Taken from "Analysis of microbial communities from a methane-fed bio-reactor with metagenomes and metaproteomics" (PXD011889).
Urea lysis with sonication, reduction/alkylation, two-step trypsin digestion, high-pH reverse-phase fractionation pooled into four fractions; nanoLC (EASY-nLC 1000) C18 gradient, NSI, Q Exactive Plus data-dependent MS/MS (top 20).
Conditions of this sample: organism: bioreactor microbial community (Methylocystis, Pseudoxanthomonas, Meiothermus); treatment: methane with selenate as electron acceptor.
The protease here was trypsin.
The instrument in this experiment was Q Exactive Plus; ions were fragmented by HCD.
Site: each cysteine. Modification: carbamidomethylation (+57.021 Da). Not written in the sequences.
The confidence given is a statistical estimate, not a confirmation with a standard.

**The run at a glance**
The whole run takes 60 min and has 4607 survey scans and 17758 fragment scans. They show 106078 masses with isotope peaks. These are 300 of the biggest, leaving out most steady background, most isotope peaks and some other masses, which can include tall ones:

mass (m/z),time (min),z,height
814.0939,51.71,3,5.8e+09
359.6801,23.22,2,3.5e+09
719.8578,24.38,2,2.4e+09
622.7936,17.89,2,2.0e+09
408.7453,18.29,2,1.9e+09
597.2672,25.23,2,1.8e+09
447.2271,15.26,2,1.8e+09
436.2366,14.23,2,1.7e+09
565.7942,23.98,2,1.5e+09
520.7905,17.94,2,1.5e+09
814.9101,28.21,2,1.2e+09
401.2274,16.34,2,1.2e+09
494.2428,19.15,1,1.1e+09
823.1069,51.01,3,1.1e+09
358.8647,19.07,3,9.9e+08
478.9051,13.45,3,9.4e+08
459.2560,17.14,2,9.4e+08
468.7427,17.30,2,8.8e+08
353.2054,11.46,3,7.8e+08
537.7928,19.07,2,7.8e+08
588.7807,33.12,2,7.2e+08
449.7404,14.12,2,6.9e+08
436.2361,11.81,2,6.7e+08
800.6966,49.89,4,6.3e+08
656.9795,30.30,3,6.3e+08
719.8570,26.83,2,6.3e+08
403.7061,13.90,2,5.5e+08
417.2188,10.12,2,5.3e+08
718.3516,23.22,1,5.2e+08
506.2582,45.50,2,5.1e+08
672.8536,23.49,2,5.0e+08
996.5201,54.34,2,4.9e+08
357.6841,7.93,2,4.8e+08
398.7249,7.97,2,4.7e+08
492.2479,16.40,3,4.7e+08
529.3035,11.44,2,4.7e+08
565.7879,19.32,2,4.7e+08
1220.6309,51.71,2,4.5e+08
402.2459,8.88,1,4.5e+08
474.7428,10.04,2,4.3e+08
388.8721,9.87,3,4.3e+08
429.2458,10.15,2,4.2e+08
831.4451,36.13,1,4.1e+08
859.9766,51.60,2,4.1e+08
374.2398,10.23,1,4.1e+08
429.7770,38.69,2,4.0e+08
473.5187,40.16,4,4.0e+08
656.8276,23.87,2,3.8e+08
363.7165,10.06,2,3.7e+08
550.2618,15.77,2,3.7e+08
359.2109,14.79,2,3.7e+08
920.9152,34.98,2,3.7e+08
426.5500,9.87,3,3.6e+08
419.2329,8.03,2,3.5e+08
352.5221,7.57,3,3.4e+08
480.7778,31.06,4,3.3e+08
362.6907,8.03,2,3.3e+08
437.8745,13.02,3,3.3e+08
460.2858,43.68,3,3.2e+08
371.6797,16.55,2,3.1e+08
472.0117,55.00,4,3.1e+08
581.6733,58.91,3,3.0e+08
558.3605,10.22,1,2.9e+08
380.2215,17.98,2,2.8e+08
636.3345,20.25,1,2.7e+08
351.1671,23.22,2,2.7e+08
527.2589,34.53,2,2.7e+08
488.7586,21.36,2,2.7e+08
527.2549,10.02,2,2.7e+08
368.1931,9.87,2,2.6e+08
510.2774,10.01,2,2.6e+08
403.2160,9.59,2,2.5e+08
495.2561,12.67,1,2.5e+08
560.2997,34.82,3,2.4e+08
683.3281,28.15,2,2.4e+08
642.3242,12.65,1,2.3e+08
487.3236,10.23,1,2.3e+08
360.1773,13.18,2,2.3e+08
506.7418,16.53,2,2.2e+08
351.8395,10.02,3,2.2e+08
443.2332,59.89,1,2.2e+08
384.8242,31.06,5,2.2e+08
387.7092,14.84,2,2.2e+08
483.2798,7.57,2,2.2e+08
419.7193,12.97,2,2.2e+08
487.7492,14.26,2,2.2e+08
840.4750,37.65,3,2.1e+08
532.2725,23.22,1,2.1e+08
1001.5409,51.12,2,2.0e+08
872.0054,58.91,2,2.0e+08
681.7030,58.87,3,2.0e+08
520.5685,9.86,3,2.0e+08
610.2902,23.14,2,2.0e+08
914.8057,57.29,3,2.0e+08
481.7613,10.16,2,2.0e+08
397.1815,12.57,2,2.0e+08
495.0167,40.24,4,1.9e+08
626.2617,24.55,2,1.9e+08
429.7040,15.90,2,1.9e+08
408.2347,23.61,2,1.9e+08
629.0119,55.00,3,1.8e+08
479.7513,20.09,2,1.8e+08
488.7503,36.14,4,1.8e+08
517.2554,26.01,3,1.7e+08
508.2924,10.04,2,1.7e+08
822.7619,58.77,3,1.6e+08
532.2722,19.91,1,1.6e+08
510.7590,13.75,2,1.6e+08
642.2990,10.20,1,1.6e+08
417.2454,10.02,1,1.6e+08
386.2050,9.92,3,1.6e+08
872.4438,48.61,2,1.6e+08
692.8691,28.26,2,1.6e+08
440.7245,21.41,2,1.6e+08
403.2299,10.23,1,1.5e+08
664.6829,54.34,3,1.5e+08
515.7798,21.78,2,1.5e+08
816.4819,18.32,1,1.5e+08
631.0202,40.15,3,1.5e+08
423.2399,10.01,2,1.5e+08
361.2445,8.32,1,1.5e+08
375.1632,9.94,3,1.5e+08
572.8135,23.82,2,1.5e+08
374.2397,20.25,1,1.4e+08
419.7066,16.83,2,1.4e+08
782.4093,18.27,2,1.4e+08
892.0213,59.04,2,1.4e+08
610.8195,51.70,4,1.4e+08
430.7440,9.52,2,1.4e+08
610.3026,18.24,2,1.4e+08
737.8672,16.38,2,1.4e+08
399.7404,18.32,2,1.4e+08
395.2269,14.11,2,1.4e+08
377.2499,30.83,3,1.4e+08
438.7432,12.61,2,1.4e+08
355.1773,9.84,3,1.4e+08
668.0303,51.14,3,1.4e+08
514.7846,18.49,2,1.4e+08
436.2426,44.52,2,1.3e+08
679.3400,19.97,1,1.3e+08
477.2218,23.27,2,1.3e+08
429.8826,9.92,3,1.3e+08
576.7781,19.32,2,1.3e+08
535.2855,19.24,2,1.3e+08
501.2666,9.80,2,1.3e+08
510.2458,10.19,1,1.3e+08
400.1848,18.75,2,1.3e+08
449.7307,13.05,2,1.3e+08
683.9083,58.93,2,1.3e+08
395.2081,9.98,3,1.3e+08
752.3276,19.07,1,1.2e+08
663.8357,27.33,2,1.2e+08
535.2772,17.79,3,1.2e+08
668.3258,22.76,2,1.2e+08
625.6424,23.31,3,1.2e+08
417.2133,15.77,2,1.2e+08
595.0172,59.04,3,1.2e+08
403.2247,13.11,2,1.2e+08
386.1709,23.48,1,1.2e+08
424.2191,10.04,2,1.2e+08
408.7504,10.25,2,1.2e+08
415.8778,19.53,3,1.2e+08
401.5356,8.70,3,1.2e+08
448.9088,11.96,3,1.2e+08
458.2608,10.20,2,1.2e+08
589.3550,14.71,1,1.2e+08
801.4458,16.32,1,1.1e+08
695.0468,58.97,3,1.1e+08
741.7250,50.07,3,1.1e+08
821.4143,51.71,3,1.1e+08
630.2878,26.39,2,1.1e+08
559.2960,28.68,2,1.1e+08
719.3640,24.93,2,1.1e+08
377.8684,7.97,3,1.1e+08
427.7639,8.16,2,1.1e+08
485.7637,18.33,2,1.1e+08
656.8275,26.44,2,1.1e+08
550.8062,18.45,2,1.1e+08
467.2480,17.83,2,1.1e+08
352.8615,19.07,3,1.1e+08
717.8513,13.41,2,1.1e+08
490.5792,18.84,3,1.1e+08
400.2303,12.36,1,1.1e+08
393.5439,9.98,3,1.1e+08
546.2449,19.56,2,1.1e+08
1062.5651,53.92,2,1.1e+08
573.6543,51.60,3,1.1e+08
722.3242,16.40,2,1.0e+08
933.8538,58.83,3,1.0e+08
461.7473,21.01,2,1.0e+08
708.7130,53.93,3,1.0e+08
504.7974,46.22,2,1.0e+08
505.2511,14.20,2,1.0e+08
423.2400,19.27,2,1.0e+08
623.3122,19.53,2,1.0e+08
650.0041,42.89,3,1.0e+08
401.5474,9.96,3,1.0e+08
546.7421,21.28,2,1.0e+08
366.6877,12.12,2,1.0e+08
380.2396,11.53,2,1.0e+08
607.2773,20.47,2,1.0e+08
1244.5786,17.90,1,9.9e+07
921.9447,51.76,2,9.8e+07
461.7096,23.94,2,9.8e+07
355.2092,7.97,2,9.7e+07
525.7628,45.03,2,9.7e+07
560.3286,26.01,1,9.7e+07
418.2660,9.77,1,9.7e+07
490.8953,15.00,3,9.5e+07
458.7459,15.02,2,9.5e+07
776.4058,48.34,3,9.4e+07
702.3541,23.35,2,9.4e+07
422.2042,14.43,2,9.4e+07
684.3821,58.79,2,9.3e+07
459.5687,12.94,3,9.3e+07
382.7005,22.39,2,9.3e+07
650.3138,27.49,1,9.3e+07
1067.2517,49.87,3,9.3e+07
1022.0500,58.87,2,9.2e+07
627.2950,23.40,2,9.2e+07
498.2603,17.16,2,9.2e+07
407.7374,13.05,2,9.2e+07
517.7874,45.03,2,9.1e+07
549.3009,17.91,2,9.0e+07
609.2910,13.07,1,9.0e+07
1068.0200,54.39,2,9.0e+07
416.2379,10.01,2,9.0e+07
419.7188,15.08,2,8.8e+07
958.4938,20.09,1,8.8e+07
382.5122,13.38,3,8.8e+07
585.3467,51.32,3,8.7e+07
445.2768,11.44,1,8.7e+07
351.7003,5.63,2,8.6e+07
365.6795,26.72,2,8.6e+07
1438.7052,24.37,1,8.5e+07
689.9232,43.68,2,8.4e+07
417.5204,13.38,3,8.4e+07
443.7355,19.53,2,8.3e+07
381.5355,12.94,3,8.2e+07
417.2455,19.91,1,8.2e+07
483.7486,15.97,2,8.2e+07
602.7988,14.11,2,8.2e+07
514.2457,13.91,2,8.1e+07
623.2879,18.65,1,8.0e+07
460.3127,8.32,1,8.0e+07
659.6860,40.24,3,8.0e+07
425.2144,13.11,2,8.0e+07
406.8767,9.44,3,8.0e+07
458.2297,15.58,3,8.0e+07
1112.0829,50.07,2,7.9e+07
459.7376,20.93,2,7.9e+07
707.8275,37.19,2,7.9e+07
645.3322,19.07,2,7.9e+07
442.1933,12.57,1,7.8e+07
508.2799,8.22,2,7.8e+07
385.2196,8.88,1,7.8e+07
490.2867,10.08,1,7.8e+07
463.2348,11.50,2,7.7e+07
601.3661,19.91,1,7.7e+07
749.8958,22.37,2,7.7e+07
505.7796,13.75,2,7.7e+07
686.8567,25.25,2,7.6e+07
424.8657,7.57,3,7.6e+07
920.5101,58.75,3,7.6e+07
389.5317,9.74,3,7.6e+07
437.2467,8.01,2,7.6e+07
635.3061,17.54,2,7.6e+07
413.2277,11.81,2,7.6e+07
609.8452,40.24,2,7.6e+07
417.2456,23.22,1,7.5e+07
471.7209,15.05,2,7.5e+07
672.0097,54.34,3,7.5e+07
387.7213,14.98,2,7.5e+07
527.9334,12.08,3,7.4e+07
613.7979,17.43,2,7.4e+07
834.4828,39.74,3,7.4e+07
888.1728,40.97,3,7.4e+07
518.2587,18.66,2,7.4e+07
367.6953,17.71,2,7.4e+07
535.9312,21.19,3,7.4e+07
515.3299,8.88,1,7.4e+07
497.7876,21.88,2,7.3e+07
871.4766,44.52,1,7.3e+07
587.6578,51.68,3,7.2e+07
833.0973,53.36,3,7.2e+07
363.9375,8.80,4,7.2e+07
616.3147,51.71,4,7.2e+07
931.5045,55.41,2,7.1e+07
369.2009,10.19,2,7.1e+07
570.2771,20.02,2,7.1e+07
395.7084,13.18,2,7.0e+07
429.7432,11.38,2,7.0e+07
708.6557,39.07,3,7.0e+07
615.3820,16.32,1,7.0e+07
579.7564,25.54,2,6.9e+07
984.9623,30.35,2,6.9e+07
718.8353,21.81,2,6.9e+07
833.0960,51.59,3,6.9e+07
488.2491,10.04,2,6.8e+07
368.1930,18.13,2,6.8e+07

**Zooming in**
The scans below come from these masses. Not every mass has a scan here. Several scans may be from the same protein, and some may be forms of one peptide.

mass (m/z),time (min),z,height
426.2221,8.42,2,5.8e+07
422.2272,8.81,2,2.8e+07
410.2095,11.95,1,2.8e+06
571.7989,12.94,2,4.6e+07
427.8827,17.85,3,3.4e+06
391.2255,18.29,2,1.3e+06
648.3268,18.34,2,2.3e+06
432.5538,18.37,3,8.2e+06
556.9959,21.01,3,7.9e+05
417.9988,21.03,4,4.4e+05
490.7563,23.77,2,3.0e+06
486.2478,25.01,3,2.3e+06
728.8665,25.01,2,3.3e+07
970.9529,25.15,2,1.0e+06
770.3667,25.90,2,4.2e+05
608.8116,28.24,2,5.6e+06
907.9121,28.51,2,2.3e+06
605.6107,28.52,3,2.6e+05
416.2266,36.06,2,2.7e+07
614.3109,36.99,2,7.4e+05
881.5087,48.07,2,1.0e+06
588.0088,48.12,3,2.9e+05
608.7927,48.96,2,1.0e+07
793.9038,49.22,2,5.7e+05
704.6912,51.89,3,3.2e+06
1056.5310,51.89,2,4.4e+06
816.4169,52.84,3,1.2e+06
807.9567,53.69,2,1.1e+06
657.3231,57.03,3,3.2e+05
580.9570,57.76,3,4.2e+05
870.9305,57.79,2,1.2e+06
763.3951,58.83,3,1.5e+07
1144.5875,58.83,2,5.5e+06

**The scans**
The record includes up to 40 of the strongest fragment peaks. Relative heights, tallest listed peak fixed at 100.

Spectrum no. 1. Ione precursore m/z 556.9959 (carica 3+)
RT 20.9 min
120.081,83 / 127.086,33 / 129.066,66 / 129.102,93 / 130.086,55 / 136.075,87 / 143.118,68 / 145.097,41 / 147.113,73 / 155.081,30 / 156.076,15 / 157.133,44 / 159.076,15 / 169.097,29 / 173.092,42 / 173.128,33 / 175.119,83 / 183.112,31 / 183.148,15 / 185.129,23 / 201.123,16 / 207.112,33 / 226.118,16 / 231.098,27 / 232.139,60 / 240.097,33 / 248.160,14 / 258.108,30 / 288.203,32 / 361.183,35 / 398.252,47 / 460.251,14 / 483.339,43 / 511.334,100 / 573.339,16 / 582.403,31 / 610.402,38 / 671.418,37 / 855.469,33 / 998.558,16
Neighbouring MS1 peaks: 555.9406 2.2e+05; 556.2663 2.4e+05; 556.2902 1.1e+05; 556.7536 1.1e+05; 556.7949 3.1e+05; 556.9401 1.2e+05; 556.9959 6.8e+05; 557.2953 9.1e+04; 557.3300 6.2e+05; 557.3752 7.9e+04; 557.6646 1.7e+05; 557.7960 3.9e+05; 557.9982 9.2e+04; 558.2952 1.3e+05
Top candidate: RLGAIVTATDVRPATK - 90%
Source protein: NAD(P) transhydrogenase subunit alpha part 1 (pntA, A0A9W6LQU9, Methylocystis echinoides)
Explained peaks:
* 147.113 = y1 +K
* 248.160 = y2 +T
* 671.418 = y6
* 398.252 = b4
* 511.334 = b5 +I
* 610.402 = b6 +V
* 998.558 = b10
* 129.102 = y1-H2O
* 130.086 = y1-NH3
* 127.086 = b2-NH3^2
* 483.339 = a5

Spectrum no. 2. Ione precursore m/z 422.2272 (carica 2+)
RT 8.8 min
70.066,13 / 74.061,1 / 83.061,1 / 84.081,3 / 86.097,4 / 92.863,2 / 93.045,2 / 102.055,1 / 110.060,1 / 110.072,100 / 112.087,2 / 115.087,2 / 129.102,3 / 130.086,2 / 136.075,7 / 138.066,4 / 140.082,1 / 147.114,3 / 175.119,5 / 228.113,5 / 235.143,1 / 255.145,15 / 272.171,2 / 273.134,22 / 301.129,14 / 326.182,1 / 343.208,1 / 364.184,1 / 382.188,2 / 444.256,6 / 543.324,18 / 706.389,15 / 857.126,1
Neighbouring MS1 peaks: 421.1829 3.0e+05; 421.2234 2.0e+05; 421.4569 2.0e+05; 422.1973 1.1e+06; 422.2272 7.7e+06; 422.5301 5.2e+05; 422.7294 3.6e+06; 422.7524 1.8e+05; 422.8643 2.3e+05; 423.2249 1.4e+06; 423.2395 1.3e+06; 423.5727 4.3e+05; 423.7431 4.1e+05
Top candidate: HYVTAPR - 99%
Source protein: Uncharacterized protein (LMG27198_02860, A0A9W6GQY3, Methylocystis echinoides)
Explained peaks:
* 175.119 = y1 +R
* 272.171 = y2 +P
* 343.208 = y3 +A
* 444.256 = y4 +T
* 543.324 = y5 +V
* 706.389 = y6 +Y
* 301.129 = b2 +HY
* 255.145 = y2-NH3
* 326.182 = y3-NH3
* 382.188 = b3-H2O
* 273.134 = a2
* 364.184 = internal YVT
* 70.066 = Imm-P
* 74.061 = Imm-T
* 110.072 = Imm-H
* 112.087 = Imm-R-NH3
* 136.075 = Imm-Y

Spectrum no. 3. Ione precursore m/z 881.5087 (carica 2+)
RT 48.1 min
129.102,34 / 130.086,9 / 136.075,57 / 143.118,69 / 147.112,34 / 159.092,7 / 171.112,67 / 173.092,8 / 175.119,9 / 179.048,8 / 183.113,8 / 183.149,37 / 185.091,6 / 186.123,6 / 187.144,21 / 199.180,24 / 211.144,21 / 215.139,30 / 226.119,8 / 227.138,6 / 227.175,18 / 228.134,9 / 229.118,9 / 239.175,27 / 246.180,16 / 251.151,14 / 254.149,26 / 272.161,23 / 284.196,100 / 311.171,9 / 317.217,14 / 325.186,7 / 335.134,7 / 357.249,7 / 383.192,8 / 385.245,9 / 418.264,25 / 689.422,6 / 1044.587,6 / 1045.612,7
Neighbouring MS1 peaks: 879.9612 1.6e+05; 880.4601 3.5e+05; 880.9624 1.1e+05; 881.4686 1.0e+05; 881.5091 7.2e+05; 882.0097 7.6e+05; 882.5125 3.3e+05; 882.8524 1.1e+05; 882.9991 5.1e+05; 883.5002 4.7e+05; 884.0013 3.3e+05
Top candidate: GIILTGYGNIATAVTAVK - 90%
Source protein: DNA-binding response regulator (regR, A0A9W6GW12, Methylocystis echinoides)
Explained peaks:
* 147.112 = y1 +K
* 246.180 = y2 +V
* 317.217 = y3 +A
* 418.264 = y4 +T
* 689.422 = y7 +TAV
* 171.112 = b2 +GI
* 284.196 = b3 +I
* 129.102 = y1-H2O
* 130.086 = y1-NH3
* 143.118 = a2
* 173.092 = internal AT
* 187.144 = internal LT-CO
* 199.180 = internal II-CO
* 215.139 = internal LT
* 227.175 = internal II
* 228.134 = internal NI
* 254.149 = internal LTG-H2O
* 272.161 = internal LTG
* 335.134 = internal YGN
* 385.245 = internal ILTG
* 136.075 = Imm-Y

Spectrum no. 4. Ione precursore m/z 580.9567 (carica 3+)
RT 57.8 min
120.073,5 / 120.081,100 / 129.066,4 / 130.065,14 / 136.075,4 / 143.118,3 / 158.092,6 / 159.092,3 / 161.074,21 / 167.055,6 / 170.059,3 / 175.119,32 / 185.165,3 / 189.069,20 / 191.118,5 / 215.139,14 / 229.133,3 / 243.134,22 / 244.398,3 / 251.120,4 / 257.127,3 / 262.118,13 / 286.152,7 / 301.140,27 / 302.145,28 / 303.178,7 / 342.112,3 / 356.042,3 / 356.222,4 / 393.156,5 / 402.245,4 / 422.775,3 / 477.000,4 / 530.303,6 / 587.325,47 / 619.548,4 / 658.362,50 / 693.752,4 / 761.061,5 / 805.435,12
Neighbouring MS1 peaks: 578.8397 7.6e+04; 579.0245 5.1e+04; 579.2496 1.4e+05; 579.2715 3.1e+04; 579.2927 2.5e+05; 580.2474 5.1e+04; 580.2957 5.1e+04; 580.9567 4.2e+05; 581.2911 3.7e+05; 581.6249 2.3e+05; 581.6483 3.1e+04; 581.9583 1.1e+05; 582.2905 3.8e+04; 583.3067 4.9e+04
Top candidate: GMLELFNMFAGGAVQR - 99%
Source protein: Protein translocase subunit SecY (prlA, A0A9W6GWT5, Methylocystis echinoides)
Explained peaks:
* 175.119 = y1 +R
* 303.178 = y2 +Q
* 402.245 = y3 +V
* 530.303 = y5 +GA
* 587.325 = y6 +G
* 658.362 = y7 +A
* 805.435 = y8 +F
* 189.069 = b2 +GM
* 158.092 = y1-NH3
* 286.152 = y2-NH3
* 161.074 = a2
* 129.066 = internal AG
* 215.139 = internal LE-CO
* 243.134 = internal LE
* 262.118 = internal FN
* 393.156 = internal FNM
* 120.081 = Imm-F

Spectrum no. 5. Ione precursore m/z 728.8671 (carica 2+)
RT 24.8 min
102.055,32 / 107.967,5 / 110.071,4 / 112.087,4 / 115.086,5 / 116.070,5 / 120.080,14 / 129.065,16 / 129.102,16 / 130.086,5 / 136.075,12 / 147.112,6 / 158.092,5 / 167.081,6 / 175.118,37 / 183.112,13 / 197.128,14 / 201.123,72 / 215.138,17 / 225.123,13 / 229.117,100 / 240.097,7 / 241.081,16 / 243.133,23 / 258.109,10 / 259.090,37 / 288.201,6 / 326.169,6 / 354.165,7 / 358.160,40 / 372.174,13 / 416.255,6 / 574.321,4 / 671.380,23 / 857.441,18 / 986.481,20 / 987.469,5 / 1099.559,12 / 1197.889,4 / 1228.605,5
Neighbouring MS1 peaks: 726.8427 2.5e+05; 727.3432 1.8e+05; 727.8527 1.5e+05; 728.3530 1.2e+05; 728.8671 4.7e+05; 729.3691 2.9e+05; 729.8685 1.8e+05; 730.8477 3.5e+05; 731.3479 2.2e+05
Top candidate: VEELEEGPSAQLR - 99%
Source protein: a variant or close relative of Small ribosomal subunit protein bS6 (rpsF, A0A3G8M8W6, Methylocystis rosea)
Explained peaks:
* 175.118 = y1 +R
* 288.201 = y2 +L
* 416.255 = y3 +Q
* 574.321 = y5 +SA
* 671.380 = y6 +P
* 857.441 = y8 +EG
* 986.481 = y9 +E
* 1099.559 = y10 +L
* 1228.605 = y11 +E
* 229.117 = b2 +VE
* 358.160 = b3 +E
* 158.092 = y1-NH3
* 201.123 = a2
* 215.138 = internal EL-CO
* 225.123 = internal EL-H2O
* 241.081 = internal EE-H2O
* 243.133 = internal EL
* 259.090 = internal EE
* 354.165 = internal EEL-H2O
* 372.174 = internal EEL
* 102.055 = Imm-E
* 112.087 = Imm-R-NH3

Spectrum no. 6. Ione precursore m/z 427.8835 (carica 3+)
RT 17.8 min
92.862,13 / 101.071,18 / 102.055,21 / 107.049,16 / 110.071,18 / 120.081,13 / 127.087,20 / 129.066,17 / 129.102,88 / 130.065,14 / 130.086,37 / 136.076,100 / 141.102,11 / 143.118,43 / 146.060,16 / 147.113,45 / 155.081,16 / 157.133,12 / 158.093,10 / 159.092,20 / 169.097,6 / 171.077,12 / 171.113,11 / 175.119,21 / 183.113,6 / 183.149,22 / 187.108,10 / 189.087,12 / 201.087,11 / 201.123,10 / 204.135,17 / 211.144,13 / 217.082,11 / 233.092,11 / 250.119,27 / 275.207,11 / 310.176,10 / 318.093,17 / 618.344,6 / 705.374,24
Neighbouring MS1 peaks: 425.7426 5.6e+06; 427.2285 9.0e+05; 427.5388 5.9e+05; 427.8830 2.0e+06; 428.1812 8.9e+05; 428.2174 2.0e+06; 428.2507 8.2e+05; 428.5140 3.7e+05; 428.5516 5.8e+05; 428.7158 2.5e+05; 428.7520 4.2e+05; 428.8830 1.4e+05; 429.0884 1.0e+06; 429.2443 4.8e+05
Top candidate: NYEAVSDDLKK - 90%
Source protein: Sugar ABC transporter substrate-binding protein (fchA, A0A9W6GWX2, Methylocystis echinoides)
Explained peaks:
* 147.113 = y1 +K
* 275.207 = y2 +K
* 618.344 = y5 +DDL
* 705.374 = y6 +S
* 129.102 = y1-H2O
* 130.086 = y1-NH3
* 250.119 = a2
* 318.093 = internal SDD
* 102.055 = Imm-E
* 136.076 = Imm-Y

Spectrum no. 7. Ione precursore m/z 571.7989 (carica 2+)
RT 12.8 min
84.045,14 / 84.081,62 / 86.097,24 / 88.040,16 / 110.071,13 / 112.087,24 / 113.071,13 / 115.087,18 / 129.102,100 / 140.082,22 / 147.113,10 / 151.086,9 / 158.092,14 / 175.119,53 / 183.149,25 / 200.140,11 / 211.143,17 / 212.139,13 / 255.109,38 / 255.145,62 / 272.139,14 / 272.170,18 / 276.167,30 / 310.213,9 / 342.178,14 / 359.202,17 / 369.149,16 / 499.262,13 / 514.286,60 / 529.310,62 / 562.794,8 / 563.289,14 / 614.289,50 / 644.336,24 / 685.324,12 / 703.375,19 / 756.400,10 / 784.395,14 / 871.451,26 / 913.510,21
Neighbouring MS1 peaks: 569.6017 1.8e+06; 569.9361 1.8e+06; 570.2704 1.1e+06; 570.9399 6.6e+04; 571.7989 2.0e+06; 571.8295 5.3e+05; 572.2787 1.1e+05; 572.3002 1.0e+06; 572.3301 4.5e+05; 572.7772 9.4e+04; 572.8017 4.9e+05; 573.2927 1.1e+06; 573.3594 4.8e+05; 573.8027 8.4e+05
Top candidate: none found

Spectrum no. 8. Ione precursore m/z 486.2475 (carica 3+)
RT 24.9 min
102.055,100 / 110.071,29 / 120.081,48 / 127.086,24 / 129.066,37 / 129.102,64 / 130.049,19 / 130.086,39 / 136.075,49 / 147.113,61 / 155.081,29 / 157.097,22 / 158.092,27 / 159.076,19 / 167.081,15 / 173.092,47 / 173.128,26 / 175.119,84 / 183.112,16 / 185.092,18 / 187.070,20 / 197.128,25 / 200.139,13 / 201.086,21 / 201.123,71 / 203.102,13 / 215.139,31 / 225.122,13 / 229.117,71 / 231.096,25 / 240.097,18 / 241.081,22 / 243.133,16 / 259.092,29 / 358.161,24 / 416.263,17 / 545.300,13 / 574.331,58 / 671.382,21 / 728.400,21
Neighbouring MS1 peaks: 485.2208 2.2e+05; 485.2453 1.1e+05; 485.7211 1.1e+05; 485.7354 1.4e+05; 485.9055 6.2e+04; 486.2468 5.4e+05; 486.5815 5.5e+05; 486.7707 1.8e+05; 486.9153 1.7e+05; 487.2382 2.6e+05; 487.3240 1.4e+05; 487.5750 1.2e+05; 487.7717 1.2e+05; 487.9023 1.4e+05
The same neutral mass as scan 5, at another charge and at about the same time. Recurring here: that scan's b2, b3, y1, y3, y5 and y6.
Top candidate: VEELEEGPSAQLR - 99%
Source protein: a variant or close relative of Small ribosomal subunit protein bS6 (rpsF, A0A3G8M8W6, Methylocystis rosea)
Explained peaks:
* 175.119 = y1 +R
* 416.263 = y3 +QL
* 574.331 = y5 +SA
* 671.382 = y6 +P
* 728.400 = y7 +G
* 229.117 = b2 +VE
* 358.161 = b3 +E
* 158.092 = y1-NH3
* 201.123 = a2
* 102.055 = Imm-E

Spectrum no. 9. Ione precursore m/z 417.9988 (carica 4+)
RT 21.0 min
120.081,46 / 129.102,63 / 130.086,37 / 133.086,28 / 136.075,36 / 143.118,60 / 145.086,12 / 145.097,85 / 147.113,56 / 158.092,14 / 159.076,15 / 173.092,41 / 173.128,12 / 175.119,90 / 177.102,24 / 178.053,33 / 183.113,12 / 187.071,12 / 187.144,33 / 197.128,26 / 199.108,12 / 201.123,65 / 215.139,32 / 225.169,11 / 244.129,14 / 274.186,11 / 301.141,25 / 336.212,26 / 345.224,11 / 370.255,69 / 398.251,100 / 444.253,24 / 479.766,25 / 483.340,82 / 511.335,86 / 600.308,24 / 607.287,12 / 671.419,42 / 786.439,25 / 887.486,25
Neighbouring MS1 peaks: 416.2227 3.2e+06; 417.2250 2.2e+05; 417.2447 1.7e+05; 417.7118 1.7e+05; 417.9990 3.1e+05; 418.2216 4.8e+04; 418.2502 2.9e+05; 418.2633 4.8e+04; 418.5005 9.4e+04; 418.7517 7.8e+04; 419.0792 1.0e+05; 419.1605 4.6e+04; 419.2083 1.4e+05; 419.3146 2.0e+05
Same neutral mass as scan 1, in a different charge state and at about the same time. The peaks in common include that scan's b4, b5, y1 and y6.
Top candidate: RLGAIVTATDVRPATK - 90%
Source protein: NAD(P) transhydrogenase subunit alpha part 1 (pntA, A0A9W6LQU9, Methylocystis echinoides)
Explained peaks:
* 147.113 = y1 +K
* 671.419 = y6
* 336.212 = y6^2
* 786.439 = y7 +D
* 887.486 = y8 +T
* 444.253 = y8^2
* 479.766 = y9^2 +A
* 398.251 = b4
* 511.335 = b5 +I
* 129.102 = y1-H2O
* 130.086 = y1-NH3
* 370.255 = a4
* 483.340 = a5

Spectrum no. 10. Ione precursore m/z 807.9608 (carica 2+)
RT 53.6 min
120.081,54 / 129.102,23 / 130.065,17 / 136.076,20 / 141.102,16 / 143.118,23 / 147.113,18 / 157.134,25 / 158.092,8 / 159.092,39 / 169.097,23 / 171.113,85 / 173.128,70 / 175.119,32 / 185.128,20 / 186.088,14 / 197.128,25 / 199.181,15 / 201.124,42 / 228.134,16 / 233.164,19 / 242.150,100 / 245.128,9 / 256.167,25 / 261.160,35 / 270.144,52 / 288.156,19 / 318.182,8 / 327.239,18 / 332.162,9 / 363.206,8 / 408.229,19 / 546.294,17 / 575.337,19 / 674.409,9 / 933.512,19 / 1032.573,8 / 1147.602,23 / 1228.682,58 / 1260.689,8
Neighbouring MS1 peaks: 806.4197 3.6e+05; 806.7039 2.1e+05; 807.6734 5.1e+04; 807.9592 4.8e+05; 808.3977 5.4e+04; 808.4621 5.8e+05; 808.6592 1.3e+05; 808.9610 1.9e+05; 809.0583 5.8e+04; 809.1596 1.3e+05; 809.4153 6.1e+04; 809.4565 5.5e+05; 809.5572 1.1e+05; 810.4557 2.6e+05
Top candidate: VAALLDVMQVSDIIK - 99%
Source protein: Electron transfer flavoprotein subunit alpha (EHO51_14715, A0A3G8M7B7, Methylocystis rosea)
Explained peaks:
* 147.113 = y1 +K
* 575.337 = y5
* 674.409 = y6 +V
* 933.512 = y8 +MQ
* 1032.573 = y9 +V
* 1147.602 = y10 +D
* 1260.689 = y11 +L
* 171.113 = b2 +VA
* 242.150 = b3 +A
* 129.102 = y1-H2O
* 143.118 = a2
* 256.167 = internal AAL

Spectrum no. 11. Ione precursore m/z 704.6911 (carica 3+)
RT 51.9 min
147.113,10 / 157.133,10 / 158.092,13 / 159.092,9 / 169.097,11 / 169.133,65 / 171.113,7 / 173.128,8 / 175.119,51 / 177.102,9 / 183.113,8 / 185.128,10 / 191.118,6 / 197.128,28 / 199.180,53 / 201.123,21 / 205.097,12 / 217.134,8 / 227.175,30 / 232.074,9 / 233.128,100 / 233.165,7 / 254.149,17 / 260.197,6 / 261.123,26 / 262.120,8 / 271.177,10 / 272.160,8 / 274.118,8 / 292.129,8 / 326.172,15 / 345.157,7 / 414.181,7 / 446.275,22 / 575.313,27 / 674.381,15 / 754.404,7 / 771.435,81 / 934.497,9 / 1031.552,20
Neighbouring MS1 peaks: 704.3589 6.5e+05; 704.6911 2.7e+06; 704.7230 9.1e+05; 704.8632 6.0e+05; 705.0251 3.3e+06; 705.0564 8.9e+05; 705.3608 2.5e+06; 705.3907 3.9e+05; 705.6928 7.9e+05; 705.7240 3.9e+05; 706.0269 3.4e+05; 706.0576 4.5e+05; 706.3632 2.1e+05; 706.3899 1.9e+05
Top candidate: FGSLCALGGFAPYPVESALR - 90%
Source protein: Formate dehydrogenase subunit beta (fdsB, A0A9W6LR70, Methylocystis echinoides)
Explained peaks:
* 175.119 = y1 +R
* 446.275 = y4 +SAL
* 575.313 = y5 +E
* 674.381 = y6 +V
* 771.435 = y7 +P
* 934.497 = y8 +Y
* 1031.552 = y9 +P
* 205.097 = b2 +FG
* 292.129 = b3 +S
* 158.092 = y1-NH3
* 271.177 = y2-NH3
* 754.404 = y7-NH3
* 274.118 = b3-H2O
* 177.102 = a2
* 254.149 = internal SAL-H2O
* 262.120 = internal GGF
* 272.160 = internal SAL
* 326.172 = internal PVE
* 345.157 = internal LCA

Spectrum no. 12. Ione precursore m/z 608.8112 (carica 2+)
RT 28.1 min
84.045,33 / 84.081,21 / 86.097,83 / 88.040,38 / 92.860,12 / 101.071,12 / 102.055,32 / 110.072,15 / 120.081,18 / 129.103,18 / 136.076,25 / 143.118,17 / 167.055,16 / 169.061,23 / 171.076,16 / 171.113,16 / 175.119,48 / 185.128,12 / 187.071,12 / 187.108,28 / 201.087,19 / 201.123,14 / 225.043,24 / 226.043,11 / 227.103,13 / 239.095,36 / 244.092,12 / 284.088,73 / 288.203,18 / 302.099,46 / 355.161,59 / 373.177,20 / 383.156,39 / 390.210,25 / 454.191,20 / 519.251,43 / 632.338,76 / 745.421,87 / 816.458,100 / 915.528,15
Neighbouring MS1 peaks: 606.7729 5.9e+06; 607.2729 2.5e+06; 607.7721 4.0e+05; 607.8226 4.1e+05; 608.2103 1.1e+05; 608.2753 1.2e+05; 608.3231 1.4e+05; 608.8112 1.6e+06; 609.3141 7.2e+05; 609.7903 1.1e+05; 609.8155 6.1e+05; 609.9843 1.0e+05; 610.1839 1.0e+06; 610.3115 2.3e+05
Top candidate: DGEVALLENTR - 99%
Source protein: Phosphoglycerate kinase (pgk, A0ABX6EIU9, Methylocystis rosea)
Explained peaks:
* 175.119 = y1 +R
* 390.210 = y3 +NT
* 519.251 = y4 +E
* 632.338 = y5 +L
* 745.421 = y6 +L
* 816.458 = y7 +A
* 915.528 = y8 +V
* 302.099 = b3 +DGE
* 284.088 = b3-H2O
* 383.156 = b4-H2O
* 454.191 = b5-H2O
* 88.040 = a1
* 143.118 = internal VA-CO
* 169.061 = internal GE-H2O
* 171.113 = internal VA
* 185.128 = internal AL
* 187.071 = internal GE
* 244.092 = internal EN
* 84.045 = Imm-E-H2O
* 86.097 = Imm-L/I
* 102.055 = Imm-E

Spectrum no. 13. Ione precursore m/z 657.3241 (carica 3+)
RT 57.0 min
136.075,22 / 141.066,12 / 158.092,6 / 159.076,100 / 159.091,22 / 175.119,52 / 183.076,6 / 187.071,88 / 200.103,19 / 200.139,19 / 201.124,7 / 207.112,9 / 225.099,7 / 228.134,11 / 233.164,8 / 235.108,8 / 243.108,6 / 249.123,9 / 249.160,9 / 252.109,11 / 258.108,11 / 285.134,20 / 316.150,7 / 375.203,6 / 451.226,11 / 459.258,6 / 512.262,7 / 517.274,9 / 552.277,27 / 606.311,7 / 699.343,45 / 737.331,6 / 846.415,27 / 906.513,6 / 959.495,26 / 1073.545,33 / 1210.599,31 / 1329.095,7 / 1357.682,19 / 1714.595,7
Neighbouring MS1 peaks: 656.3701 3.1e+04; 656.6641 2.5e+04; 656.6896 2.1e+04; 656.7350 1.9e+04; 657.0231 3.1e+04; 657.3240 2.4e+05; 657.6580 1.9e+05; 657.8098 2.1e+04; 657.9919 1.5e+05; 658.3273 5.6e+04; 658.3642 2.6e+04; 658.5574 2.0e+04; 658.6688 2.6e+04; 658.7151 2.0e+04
Top candidate: DAAQNLFHNLFFTFER - 99%
Source protein: DNA-directed RNA polymerase subunit beta (rpoB, A0A7G9TH36, Pseudoxanthomonas mexicana)
Explained peaks:
* 175.119 = y1 +R
* 451.226 = y3 +FE
* 552.277 = y4 +T
* 699.343 = y5 +F
* 846.415 = y6 +F
* 959.495 = y7 +L
* 1073.545 = y8 +N
* 1210.599 = y9 +H
* 1357.682 = y10 +F
* 187.071 = b2 +DA
* 258.108 = b3 +A
* 158.092 = y1-NH3
* 159.076 = a2
* 200.103 = internal AQ
* 200.139 = internal NL-CO
* 228.134 = internal NL
* 243.108 = internal QN
* 249.123 = internal FT
* 252.109 = internal HN
* 285.134 = internal FH
* 375.203 = internal NLF
* 512.262 = internal NLFH

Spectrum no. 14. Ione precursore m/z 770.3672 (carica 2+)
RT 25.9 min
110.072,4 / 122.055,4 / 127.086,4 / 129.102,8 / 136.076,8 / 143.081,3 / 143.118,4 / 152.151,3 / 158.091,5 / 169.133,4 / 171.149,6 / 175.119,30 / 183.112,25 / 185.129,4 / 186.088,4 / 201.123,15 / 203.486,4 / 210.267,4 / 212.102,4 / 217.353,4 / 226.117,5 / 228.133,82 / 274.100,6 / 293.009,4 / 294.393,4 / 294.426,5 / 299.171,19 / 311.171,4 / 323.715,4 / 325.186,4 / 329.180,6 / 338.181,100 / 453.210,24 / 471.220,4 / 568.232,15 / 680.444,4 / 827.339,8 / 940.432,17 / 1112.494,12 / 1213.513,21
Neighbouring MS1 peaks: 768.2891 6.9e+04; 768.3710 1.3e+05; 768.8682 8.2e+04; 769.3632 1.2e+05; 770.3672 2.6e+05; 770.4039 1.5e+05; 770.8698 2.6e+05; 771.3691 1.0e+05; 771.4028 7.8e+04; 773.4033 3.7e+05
Top candidate: GAVVTGDLSATDDYR - 99%
Source protein: Polymer-forming cytoskeletal protein (LMG27198_29130, A0A9W6LSY1, Methylocystis echinoides)
Explained peaks:
* 175.119 = y1 +R
* 338.181 = y2 +Y
* 453.210 = y3 +D
* 568.232 = y4 +D
* 827.339 = y7 +SAT
* 940.432 = y8 +L
* 1112.494 = y10 +GD
* 1213.513 = y11 +T
* 228.133 = b3 +GAV
* 158.091 = y1-NH3
* 183.112 = internal VT-H2O
* 201.123 = internal VT
* 274.100 = internal TGD
* 136.076 = Imm-Y

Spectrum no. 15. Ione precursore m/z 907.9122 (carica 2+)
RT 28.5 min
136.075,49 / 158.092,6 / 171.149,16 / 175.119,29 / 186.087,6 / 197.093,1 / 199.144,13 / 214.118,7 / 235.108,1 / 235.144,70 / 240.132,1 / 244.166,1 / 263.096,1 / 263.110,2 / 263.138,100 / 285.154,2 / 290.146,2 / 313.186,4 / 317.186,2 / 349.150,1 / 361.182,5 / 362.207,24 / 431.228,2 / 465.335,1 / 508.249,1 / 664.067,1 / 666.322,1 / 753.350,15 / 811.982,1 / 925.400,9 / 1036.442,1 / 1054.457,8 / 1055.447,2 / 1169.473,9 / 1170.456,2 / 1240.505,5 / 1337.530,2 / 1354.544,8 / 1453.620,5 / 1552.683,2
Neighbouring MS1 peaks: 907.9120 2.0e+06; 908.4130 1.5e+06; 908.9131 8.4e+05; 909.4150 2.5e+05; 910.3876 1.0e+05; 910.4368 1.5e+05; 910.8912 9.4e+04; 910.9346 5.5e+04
Top candidate: YVVVNADEGDSGTFADR - 99%
Source protein: Formate dehydrogenase subunit beta (fdsB, A0A9W6LR70, Methylocystis echinoides)
Explained peaks:
* 175.119 = y1 +R
* 290.146 = y2 +D
* 361.182 = y3 +A
* 508.249 = y4 +F
* 666.322 = y6 +GT
* 753.350 = y7 +S
* 925.400 = y9 +GD
* 1169.473 = y11 +DE
* 1240.505 = y12 +A
* 1354.544 = y13 +N
* 1453.620 = y14 +V
* 1552.683 = y15 +V
* 263.138 = b2 +YV
* 362.207 = b3 +V
* 158.092 = y1-NH3
* 1036.442 = y10-H2O
* 1337.530 = y13-NH3
* 235.144 = a2
* 171.149 = internal VV-CO
* 186.087 = internal NA
* 199.144 = internal VV
* 214.118 = internal VN
* 285.154 = internal VNA
* 313.186 = internal VVN
* 136.075 = Imm-Y

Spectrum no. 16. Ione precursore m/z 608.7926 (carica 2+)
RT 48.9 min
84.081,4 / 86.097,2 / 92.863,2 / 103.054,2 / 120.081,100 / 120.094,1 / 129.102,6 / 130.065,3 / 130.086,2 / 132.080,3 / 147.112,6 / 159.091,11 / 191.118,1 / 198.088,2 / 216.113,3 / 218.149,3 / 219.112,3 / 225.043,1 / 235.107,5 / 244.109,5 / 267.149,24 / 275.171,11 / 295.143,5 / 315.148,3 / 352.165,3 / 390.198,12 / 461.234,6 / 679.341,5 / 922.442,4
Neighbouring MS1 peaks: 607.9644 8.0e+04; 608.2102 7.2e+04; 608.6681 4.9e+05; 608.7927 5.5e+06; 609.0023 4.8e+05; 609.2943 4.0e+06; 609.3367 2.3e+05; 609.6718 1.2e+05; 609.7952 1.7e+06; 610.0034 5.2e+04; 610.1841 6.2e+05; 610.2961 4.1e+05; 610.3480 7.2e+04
Top candidate: FFGWAFAN(+0.98)GAK - 99%
Source protein: Phosphate-binding protein PstS (pstS_1, A0A9W6LQJ7, Methylocystis echinoides)
Explained peaks:
* 147.112 = y1 +K
* 218.149 = y2 +A
* 275.171 = y3 +G
* 390.198 = y4 +N(+0.98)
* 461.234 = y5 +A
* 679.341 = y7 +AF
* 922.442 = y9 +GW
* 295.143 = b2 +FF
* 352.165 = b3 +G
* 129.102 = y1-H2O
* 130.086 = y1-NH3
* 267.149 = a2
* 191.118 = internal AF-CO
* 216.113 = internal GW-CO
* 219.112 = internal AF
* 244.109 = internal GW
* 84.081 = Imm-K-NH3
* 120.081 = Imm-F
* 159.091 = Imm-W

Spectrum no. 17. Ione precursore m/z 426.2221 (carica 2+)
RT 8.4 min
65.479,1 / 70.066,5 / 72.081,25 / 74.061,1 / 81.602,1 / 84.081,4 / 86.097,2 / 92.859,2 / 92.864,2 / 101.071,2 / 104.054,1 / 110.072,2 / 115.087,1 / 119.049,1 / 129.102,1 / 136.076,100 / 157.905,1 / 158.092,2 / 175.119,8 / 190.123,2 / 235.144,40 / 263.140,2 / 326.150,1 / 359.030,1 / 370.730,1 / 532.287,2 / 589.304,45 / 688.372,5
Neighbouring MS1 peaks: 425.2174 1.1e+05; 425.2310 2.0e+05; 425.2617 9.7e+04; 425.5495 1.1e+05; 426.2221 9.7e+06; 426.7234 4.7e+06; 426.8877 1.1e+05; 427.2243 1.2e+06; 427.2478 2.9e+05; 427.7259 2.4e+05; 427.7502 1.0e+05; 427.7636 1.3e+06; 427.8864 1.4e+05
Top candidate: YVGQTQR - 65%
Source protein: RNA pyrophosphohydrolase (rppH, A0A9W6LT61, Methylocystis echinoides), if the peptide is right
Explained peaks:
* 175.119 = y1 +R
* 532.287 = y4 +QTQ
* 589.304 = y5 +G
* 688.372 = y6 +V
* 263.140 = b2 +YV
* 158.092 = y1-NH3
* 235.144 = a2
* 72.081 = Imm-V
* 74.061 = Imm-T
* 101.071 = Imm-Q
* 136.076 = Imm-Y

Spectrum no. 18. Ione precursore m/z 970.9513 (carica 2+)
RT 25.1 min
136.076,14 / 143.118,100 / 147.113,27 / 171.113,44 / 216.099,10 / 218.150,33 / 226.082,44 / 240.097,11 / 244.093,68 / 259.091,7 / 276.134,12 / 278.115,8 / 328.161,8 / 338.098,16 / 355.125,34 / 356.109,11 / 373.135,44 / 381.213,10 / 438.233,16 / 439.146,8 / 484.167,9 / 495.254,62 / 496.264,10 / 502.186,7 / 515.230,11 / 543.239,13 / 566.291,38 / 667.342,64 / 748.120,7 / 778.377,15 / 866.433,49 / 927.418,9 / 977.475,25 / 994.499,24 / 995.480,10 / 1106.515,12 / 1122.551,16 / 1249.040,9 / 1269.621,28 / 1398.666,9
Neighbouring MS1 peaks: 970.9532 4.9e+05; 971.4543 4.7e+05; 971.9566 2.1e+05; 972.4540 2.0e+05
Top candidate: AVENEEFQQAQTAGGYAK - 99%
Source protein: NAD(P) transhydrogenase subunit alpha part 1 (pntA, A0A9W6LQU9, Methylocystis echinoides)
Explained peaks:
* 147.113 = y1 +K
* 218.150 = y2 +A
* 381.213 = y3 +Y
* 438.233 = y4 +G
* 495.254 = y5 +G
* 566.291 = y6 +A
* 667.342 = y7 +T
* 866.433 = y9 +AQ
* 994.499 = y10 +Q
* 1122.551 = y11 +Q
* 1269.621 = y12 +F
* 1398.666 = y13 +E
* 171.113 = b2 +AV
* 543.239 = b5 +ENE
* 778.377 = y8-NH3
* 977.475 = y10-NH3
* 143.118 = a2
* 216.099 = internal EN-CO
* 226.082 = internal EN-H2O
* 244.093 = internal EN
* 259.091 = internal EE
* 276.134 = internal FQ
* 278.115 = internal GGY
* 328.161 = internal QQA
* 355.125 = internal ENE-H2O
* 373.135 = internal ENE
* 136.076 = Imm-Y

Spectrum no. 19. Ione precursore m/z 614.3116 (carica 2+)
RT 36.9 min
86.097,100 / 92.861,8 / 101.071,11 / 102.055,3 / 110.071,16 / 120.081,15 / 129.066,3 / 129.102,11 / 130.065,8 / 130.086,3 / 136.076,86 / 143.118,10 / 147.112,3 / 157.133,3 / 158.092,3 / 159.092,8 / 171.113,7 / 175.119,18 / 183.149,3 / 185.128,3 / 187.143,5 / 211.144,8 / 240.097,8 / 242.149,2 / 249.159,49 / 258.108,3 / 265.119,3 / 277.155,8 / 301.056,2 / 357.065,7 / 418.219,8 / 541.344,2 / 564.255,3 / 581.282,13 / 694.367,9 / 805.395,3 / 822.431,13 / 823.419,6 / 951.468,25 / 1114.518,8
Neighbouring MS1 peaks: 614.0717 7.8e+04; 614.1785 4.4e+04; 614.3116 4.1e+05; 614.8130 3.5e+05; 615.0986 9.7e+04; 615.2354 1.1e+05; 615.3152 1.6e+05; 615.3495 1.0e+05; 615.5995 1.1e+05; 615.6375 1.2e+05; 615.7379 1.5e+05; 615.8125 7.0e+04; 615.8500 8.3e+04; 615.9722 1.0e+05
Top candidate: IYEQIYGWR - 99%
Source protein: Methane monooxygenase/ammonia monooxygenase subunit C (LMG27198_25660, A0A9W6GVC7, Methylocystis echinoides)
Explained peaks:
* 175.119 = y1 +R
* 418.219 = y3 +GW
* 581.282 = y4 +Y
* 694.367 = y5 +I
* 822.431 = y6 +Q
* 951.468 = y7 +E
* 277.155 = b2 +IY
* 158.092 = y1-NH3
* 564.255 = y4-NH3
* 805.395 = y6-NH3
* 249.159 = a2
* 240.097 = internal EQ-H2O
* 242.149 = internal QI
* 258.108 = internal EQ
* 86.097 = Imm-L/I
* 101.071 = Imm-Q
* 102.055 = Imm-E
* 136.076 = Imm-Y
* 159.092 = Imm-W

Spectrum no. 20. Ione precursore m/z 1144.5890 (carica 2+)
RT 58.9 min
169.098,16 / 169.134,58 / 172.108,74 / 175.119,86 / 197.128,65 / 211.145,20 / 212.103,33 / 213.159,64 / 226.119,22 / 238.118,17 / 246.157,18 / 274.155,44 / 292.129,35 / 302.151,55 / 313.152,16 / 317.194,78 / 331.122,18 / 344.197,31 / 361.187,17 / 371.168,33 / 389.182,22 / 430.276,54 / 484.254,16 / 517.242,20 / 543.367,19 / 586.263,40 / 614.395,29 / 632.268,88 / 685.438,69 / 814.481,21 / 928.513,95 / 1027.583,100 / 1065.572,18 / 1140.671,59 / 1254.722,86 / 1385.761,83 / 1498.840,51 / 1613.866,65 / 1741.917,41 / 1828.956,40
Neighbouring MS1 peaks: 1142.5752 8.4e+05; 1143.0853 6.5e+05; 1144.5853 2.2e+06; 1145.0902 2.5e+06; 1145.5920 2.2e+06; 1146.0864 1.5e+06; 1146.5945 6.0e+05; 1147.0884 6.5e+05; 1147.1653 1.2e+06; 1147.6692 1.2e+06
Top candidate: GTPGFSGADLMNLVNEAALLAAR - 99%
Source protein: ATP-dependent zinc metalloprotease FtsH (ftsH_1, A0A9W6GU76, Methylocystis echinoides)
Explained peaks:
* 175.119 = y1 +R
* 246.157 = y2 +A
* 317.194 = y3 +A
* 430.276 = y4 +L
* 543.367 = y5 +L
* 614.395 = y6 +A
* 685.438 = y7 +A
* 814.481 = y8 +E
* 928.513 = y9 +N
* 1027.583 = y10 +V
* 1140.671 = y11 +L
* 1254.722 = y12 +N
* 1385.761 = y13 +M
* 1498.840 = y14 +L
* 1613.866 = y15 +D
* 1741.917 = y17 +GA
* 1828.956 = y18 +S
* 1065.572 = y21^2 +PGF
* 313.152 = b4
* 238.118 = b3-H2O
* 586.263 = b7-H2O
* 213.159 = internal LV
* 292.129 = internal GFS
* 302.151 = internal PGF
* 331.122 = internal SGAD
* 389.182 = internal PGFS
* 517.242 = internal PGFSGA

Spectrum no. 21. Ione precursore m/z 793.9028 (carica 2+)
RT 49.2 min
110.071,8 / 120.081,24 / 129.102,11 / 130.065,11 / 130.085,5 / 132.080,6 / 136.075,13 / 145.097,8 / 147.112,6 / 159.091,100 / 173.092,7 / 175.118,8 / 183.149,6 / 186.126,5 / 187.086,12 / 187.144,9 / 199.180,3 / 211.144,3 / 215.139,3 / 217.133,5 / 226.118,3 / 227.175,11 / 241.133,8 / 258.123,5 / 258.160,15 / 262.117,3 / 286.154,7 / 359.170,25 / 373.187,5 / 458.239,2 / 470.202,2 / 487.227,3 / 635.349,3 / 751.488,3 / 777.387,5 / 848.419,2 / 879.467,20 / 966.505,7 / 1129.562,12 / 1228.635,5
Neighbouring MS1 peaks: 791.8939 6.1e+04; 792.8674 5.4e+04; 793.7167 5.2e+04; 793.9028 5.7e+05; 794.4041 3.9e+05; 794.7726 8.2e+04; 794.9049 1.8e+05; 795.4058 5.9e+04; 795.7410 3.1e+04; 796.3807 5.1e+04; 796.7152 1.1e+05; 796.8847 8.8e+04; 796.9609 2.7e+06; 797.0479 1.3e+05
Top candidate: TAWVYSPFGANFVK - 99%
Source protein: dTDP-4-dehydrorhamnose reductase (rfbD, A0A9W6LQJ4, Methylocystis echinoides)
Explained peaks:
* 147.112 = y1 +K
* 635.349 = y6
* 879.467 = y8 +PF
* 966.505 = y9 +S
* 1129.562 = y10 +Y
* 1228.635 = y11 +V
* 173.092 = b2 +TA
* 359.170 = b3 +W
* 458.239 = b4 +V
* 129.102 = y1-H2O
* 130.085 = y1-NH3
* 145.097 = a2
* 258.123 = internal AW
* 258.160 = internal WV-CO
* 262.117 = internal NF
* 286.154 = internal WV
* 373.187 = internal PFGA
* 487.227 = internal PFGAN
* 120.081 = Imm-F
* 136.075 = Imm-Y
* 159.091 = Imm-W

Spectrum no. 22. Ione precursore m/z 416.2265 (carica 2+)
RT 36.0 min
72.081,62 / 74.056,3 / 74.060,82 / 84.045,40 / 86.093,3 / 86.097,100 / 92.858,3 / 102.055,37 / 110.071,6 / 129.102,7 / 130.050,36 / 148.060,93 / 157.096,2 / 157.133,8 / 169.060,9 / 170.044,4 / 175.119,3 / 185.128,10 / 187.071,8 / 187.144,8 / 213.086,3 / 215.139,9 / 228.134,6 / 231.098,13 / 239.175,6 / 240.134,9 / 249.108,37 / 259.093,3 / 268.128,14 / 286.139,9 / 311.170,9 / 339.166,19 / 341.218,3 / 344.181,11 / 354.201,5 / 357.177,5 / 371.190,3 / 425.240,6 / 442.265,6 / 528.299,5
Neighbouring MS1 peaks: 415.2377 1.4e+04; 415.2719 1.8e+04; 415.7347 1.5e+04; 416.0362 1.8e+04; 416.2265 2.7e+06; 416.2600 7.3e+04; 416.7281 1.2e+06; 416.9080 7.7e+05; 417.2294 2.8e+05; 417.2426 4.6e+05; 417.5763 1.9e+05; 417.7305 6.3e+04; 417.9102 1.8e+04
Top candidate: EGVALLTE - 95%
Source protein: Methane monooxygenase/ammonia monooxygenase subunit C (LMG27198_25660, A0A9W6GVC7, Methylocystis echinoides)
Explained peaks:
* 148.060 = y1 +E
* 249.108 = y2 +T
* 187.071 = b2 +EG
* 286.139 = b3 +V
* 357.177 = b4 +A
* 130.050 = y1-H2O
* 231.098 = y2-H2O
* 344.181 = y3-H2O
* 528.299 = y5-H2O
* 169.060 = b2-H2O
* 268.128 = b3-H2O
* 339.166 = b4-H2O
* 102.055 = a1
* 129.102 = internal GV-CO
* 157.096 = internal GV
* 157.133 = internal AL-CO
* 185.128 = internal AL
* 187.144 = internal LT-CO
* 215.139 = internal LT
* 228.134 = internal GVA
* 341.218 = internal GVAL
* 72.081 = Imm-V
* 74.060 = Imm-T
* 84.045 = Imm-E-H2O
* 86.097 = Imm-L/I

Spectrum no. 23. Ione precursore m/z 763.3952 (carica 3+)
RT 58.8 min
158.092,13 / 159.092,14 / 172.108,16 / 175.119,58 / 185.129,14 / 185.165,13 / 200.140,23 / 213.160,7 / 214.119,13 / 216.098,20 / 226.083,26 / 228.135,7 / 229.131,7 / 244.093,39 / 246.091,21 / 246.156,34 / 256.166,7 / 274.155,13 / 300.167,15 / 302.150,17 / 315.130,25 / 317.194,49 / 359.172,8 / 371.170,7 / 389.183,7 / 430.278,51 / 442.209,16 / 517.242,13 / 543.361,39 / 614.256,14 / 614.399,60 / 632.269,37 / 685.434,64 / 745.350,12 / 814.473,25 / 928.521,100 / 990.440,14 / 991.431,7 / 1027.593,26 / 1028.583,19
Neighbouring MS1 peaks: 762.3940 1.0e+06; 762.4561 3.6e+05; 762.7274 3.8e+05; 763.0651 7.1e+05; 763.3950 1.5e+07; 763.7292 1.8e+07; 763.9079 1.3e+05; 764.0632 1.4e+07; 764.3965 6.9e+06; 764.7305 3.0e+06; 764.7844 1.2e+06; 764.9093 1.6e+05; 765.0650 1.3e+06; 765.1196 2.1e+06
The same neutral mass as scan 20, at another charge and at about the same time. Shared peaks include that scan's y3, y4, y5, y6, y7, y8, y9 and y10.
Top candidate: GTPGFSGADLMNLVNEAALLAAR - 90%
Source protein: ATP-dependent zinc metalloprotease FtsH (ftsH_1, A0A9W6GU76, Methylocystis echinoides)
Explained peaks:
* 175.119 = y1 +R
* 246.156 = y2 +A
* 317.194 = y3 +A
* 430.278 = y4 +L
* 543.361 = y5 +L
* 614.399 = y6 +A
* 685.434 = y7 +A
* 814.473 = y8 +E
* 928.521 = y9 +N
* 1027.593 = y10 +V
* 158.092 = y1-NH3
* 229.131 = y2-NH3
* 300.167 = y3-NH3
* 442.209 = b5-H2O
* 228.135 = a3
* 185.129 = internal AL
* 185.165 = internal LV-CO
* 213.160 = internal LV
* 214.119 = internal VN
* 216.098 = internal SGA
* 226.083 = internal NE-H2O
* 244.093 = internal NE
* 246.091 = internal MN
* 256.166 = internal AAL
* 302.150 = internal PGF
* 315.130 = internal NEA
* 359.172 = internal LMN
* 389.183 = internal PGFS
* 517.242 = internal PGFSGA

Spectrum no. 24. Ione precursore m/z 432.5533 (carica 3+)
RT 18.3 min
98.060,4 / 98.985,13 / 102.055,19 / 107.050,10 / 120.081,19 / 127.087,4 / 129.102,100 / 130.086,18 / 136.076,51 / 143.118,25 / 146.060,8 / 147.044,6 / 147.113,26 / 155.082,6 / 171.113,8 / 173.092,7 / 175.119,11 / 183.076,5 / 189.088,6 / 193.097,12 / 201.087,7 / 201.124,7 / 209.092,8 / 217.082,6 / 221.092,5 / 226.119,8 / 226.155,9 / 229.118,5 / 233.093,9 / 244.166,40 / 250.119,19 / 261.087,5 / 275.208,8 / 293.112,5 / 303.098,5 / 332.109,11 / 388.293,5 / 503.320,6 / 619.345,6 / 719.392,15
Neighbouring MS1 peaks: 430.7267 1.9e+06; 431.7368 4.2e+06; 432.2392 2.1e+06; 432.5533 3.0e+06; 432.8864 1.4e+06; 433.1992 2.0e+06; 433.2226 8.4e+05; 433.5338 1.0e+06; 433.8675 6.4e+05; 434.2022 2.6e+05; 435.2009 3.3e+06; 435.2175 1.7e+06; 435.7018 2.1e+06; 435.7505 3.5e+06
Top candidate: not identified

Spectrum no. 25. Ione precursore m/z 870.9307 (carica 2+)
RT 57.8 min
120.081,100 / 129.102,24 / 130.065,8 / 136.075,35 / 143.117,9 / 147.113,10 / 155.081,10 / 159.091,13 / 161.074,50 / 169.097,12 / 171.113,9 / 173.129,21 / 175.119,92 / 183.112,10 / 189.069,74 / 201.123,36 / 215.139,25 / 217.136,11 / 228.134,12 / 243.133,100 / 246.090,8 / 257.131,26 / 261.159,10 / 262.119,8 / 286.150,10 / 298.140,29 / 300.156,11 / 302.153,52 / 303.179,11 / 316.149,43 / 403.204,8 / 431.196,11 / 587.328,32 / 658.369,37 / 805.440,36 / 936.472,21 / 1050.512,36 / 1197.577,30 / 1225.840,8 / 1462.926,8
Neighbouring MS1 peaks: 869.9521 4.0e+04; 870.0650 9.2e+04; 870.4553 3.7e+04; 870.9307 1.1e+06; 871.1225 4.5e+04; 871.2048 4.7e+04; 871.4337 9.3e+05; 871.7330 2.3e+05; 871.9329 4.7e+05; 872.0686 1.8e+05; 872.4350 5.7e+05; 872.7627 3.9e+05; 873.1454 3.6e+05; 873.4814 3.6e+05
The same neutral mass as scan 4, in a different charge state and at about the same time. Recurring here: scan 4's b2, y1, y2, y6, y7 and y8.
Top candidate: GMLELFNMFAGGAVQR - 99%
Source protein: Protein translocase subunit SecY (prlA, A0A9W6GWT5, Methylocystis echinoides)
Explained peaks:
* 175.119 = y1 +R
* 303.179 = y2 +Q
* 587.328 = y6
* 658.369 = y7 +A
* 805.440 = y8 +F
* 936.472 = y9 +M
* 1050.512 = y10 +N
* 1197.577 = y11 +F
* 189.069 = b2 +GM
* 302.153 = b3 +L
* 431.196 = b4 +E
* 286.150 = y2-NH3
* 161.074 = a2
* 403.204 = a4
* 143.117 = internal AV-CO
* 171.113 = internal AV
* 215.139 = internal LE-CO
* 228.134 = internal VQ
* 243.133 = internal LE
* 246.090 = internal NM
* 261.159 = internal LF
* 262.119 = internal FN
* 120.081 = Imm-F

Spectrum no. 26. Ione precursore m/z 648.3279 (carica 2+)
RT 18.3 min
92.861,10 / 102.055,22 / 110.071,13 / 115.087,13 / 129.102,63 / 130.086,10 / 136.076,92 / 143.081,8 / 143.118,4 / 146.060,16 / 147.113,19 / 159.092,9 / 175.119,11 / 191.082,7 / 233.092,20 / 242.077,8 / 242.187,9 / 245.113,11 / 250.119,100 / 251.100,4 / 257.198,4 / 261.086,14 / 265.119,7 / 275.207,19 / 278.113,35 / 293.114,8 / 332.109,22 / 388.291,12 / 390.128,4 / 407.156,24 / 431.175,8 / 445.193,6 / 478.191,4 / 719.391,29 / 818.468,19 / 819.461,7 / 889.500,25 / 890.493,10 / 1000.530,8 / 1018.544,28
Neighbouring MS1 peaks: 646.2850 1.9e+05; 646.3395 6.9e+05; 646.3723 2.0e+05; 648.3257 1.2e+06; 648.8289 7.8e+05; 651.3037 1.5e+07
Top candidate: not identified

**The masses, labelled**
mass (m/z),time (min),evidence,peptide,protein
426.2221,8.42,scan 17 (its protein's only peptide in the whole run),YVGQTQR (uncertain),"rppH, if the peptide is right (rests on one peptide)"
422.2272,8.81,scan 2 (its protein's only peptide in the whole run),HYVTAPR,Uncharacterized protein (A0A9W6GQY3) (rests on one peptide)
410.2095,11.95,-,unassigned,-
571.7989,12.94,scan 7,unassigned,-
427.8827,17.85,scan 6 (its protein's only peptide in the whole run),NYEAVSDDLKK,fchA (rests on one peptide)
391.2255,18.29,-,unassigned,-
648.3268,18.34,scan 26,unassigned,-
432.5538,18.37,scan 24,unassigned,-
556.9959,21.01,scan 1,RLGAIVTATDVRPATK,pntA
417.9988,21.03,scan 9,RLGAIVTATDVRPATK,pntA
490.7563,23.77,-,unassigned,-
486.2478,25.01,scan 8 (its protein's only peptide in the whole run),VEELEEGPSAQLR,a variant or close relative of rpsF (rests on one peptide)
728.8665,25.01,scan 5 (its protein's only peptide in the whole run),VEELEEGPSAQLR,a variant or close relative of rpsF (rests on one peptide)
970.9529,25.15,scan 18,AVENEEFQQAQTAGGYAK,pntA
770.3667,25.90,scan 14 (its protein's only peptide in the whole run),GAVVTGDLSATDDYR,Polymer-forming cytoskeletal protein (A0A9W6LSY1) (rests on one peptide)
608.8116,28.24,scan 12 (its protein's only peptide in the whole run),DGEVALLENTR,pgk (rests on one peptide)
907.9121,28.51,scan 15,YVVVNADEGDSGTFADR,fdsB
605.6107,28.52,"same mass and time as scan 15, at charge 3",YVVVNADEGDSGTFADR,fdsB
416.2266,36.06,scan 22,EGVALLTE,Methane monooxygenase/ammonia monooxygenase subunit C (A0A9W6GVC7)
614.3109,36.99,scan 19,IYEQIYGWR,Methane monooxygenase/ammonia monooxygenase subunit C (A0A9W6GVC7)
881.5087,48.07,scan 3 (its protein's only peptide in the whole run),GIILTGYGNIATAVTAVK,regR (rests on one peptide)
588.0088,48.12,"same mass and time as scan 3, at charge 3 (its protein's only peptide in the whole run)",GIILTGYGNIATAVTAVK,regR (rests on one peptide)
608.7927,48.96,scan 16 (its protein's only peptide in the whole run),FFGWAFAN(+0.98)GAK,Phosphate-binding protein PstS (A0A9W6LQJ7) (rests on one peptide)
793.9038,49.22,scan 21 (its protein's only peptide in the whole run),TAWVYSPFGANFVK,rfbD (rests on one peptide)
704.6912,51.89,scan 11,FGSLCALGGFAPYPVESALR,fdsB
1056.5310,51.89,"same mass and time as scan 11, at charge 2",FGSLCALGGFAPYPVESALR,fdsB
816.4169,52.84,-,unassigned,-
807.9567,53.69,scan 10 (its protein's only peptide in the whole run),VAALLDVMQVSDIIK,Electron transfer flavoprotein subunit alpha (A0A3G8M7B7) (rests on one peptide)
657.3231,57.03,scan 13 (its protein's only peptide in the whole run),DAAQNLFHNLFFTFER,rpoB (rests on one peptide)
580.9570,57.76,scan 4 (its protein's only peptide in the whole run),GMLELFNMFAGGAVQR,prlA (rests on one peptide)
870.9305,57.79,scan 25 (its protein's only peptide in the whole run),GMLELFNMFAGGAVQR,prlA (rests on one peptide)
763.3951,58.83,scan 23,GTPGFSGADLMNLVNEAALLAAR,ATP-dependent zinc metalloprotease FtsH (A0A9W6GU76)
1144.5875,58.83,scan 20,GTPGFSGADLMNLVNEAALLAAR,ATP-dependent zinc metalloprotease FtsH (A0A9W6GU76)

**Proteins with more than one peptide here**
- Scans 1, 9 and 18: 2 peptides of NAD(P) transhydrogenase subunit alpha part 1 (pntA, A0A9W6LQU9, Methylocystis echinoides). These scans cover residues 188-203 and 215-232 of its 377 residues.
- Scans 11 and 15: 2 peptides of Formate dehydrogenase subunit beta (fdsB, A0A9W6LR70, Methylocystis echinoides). These scans cover residues 175-191 and 482-501 of its 516 residues.
- Scans 19 and 22: 2 peptides of Methane monooxygenase/ammonia monooxygenase subunit C (LMG27198_25660, A0A9W6GVC7, Methylocystis echinoides). These scans cover residues 39-47 and 248-255 of its 255 residues.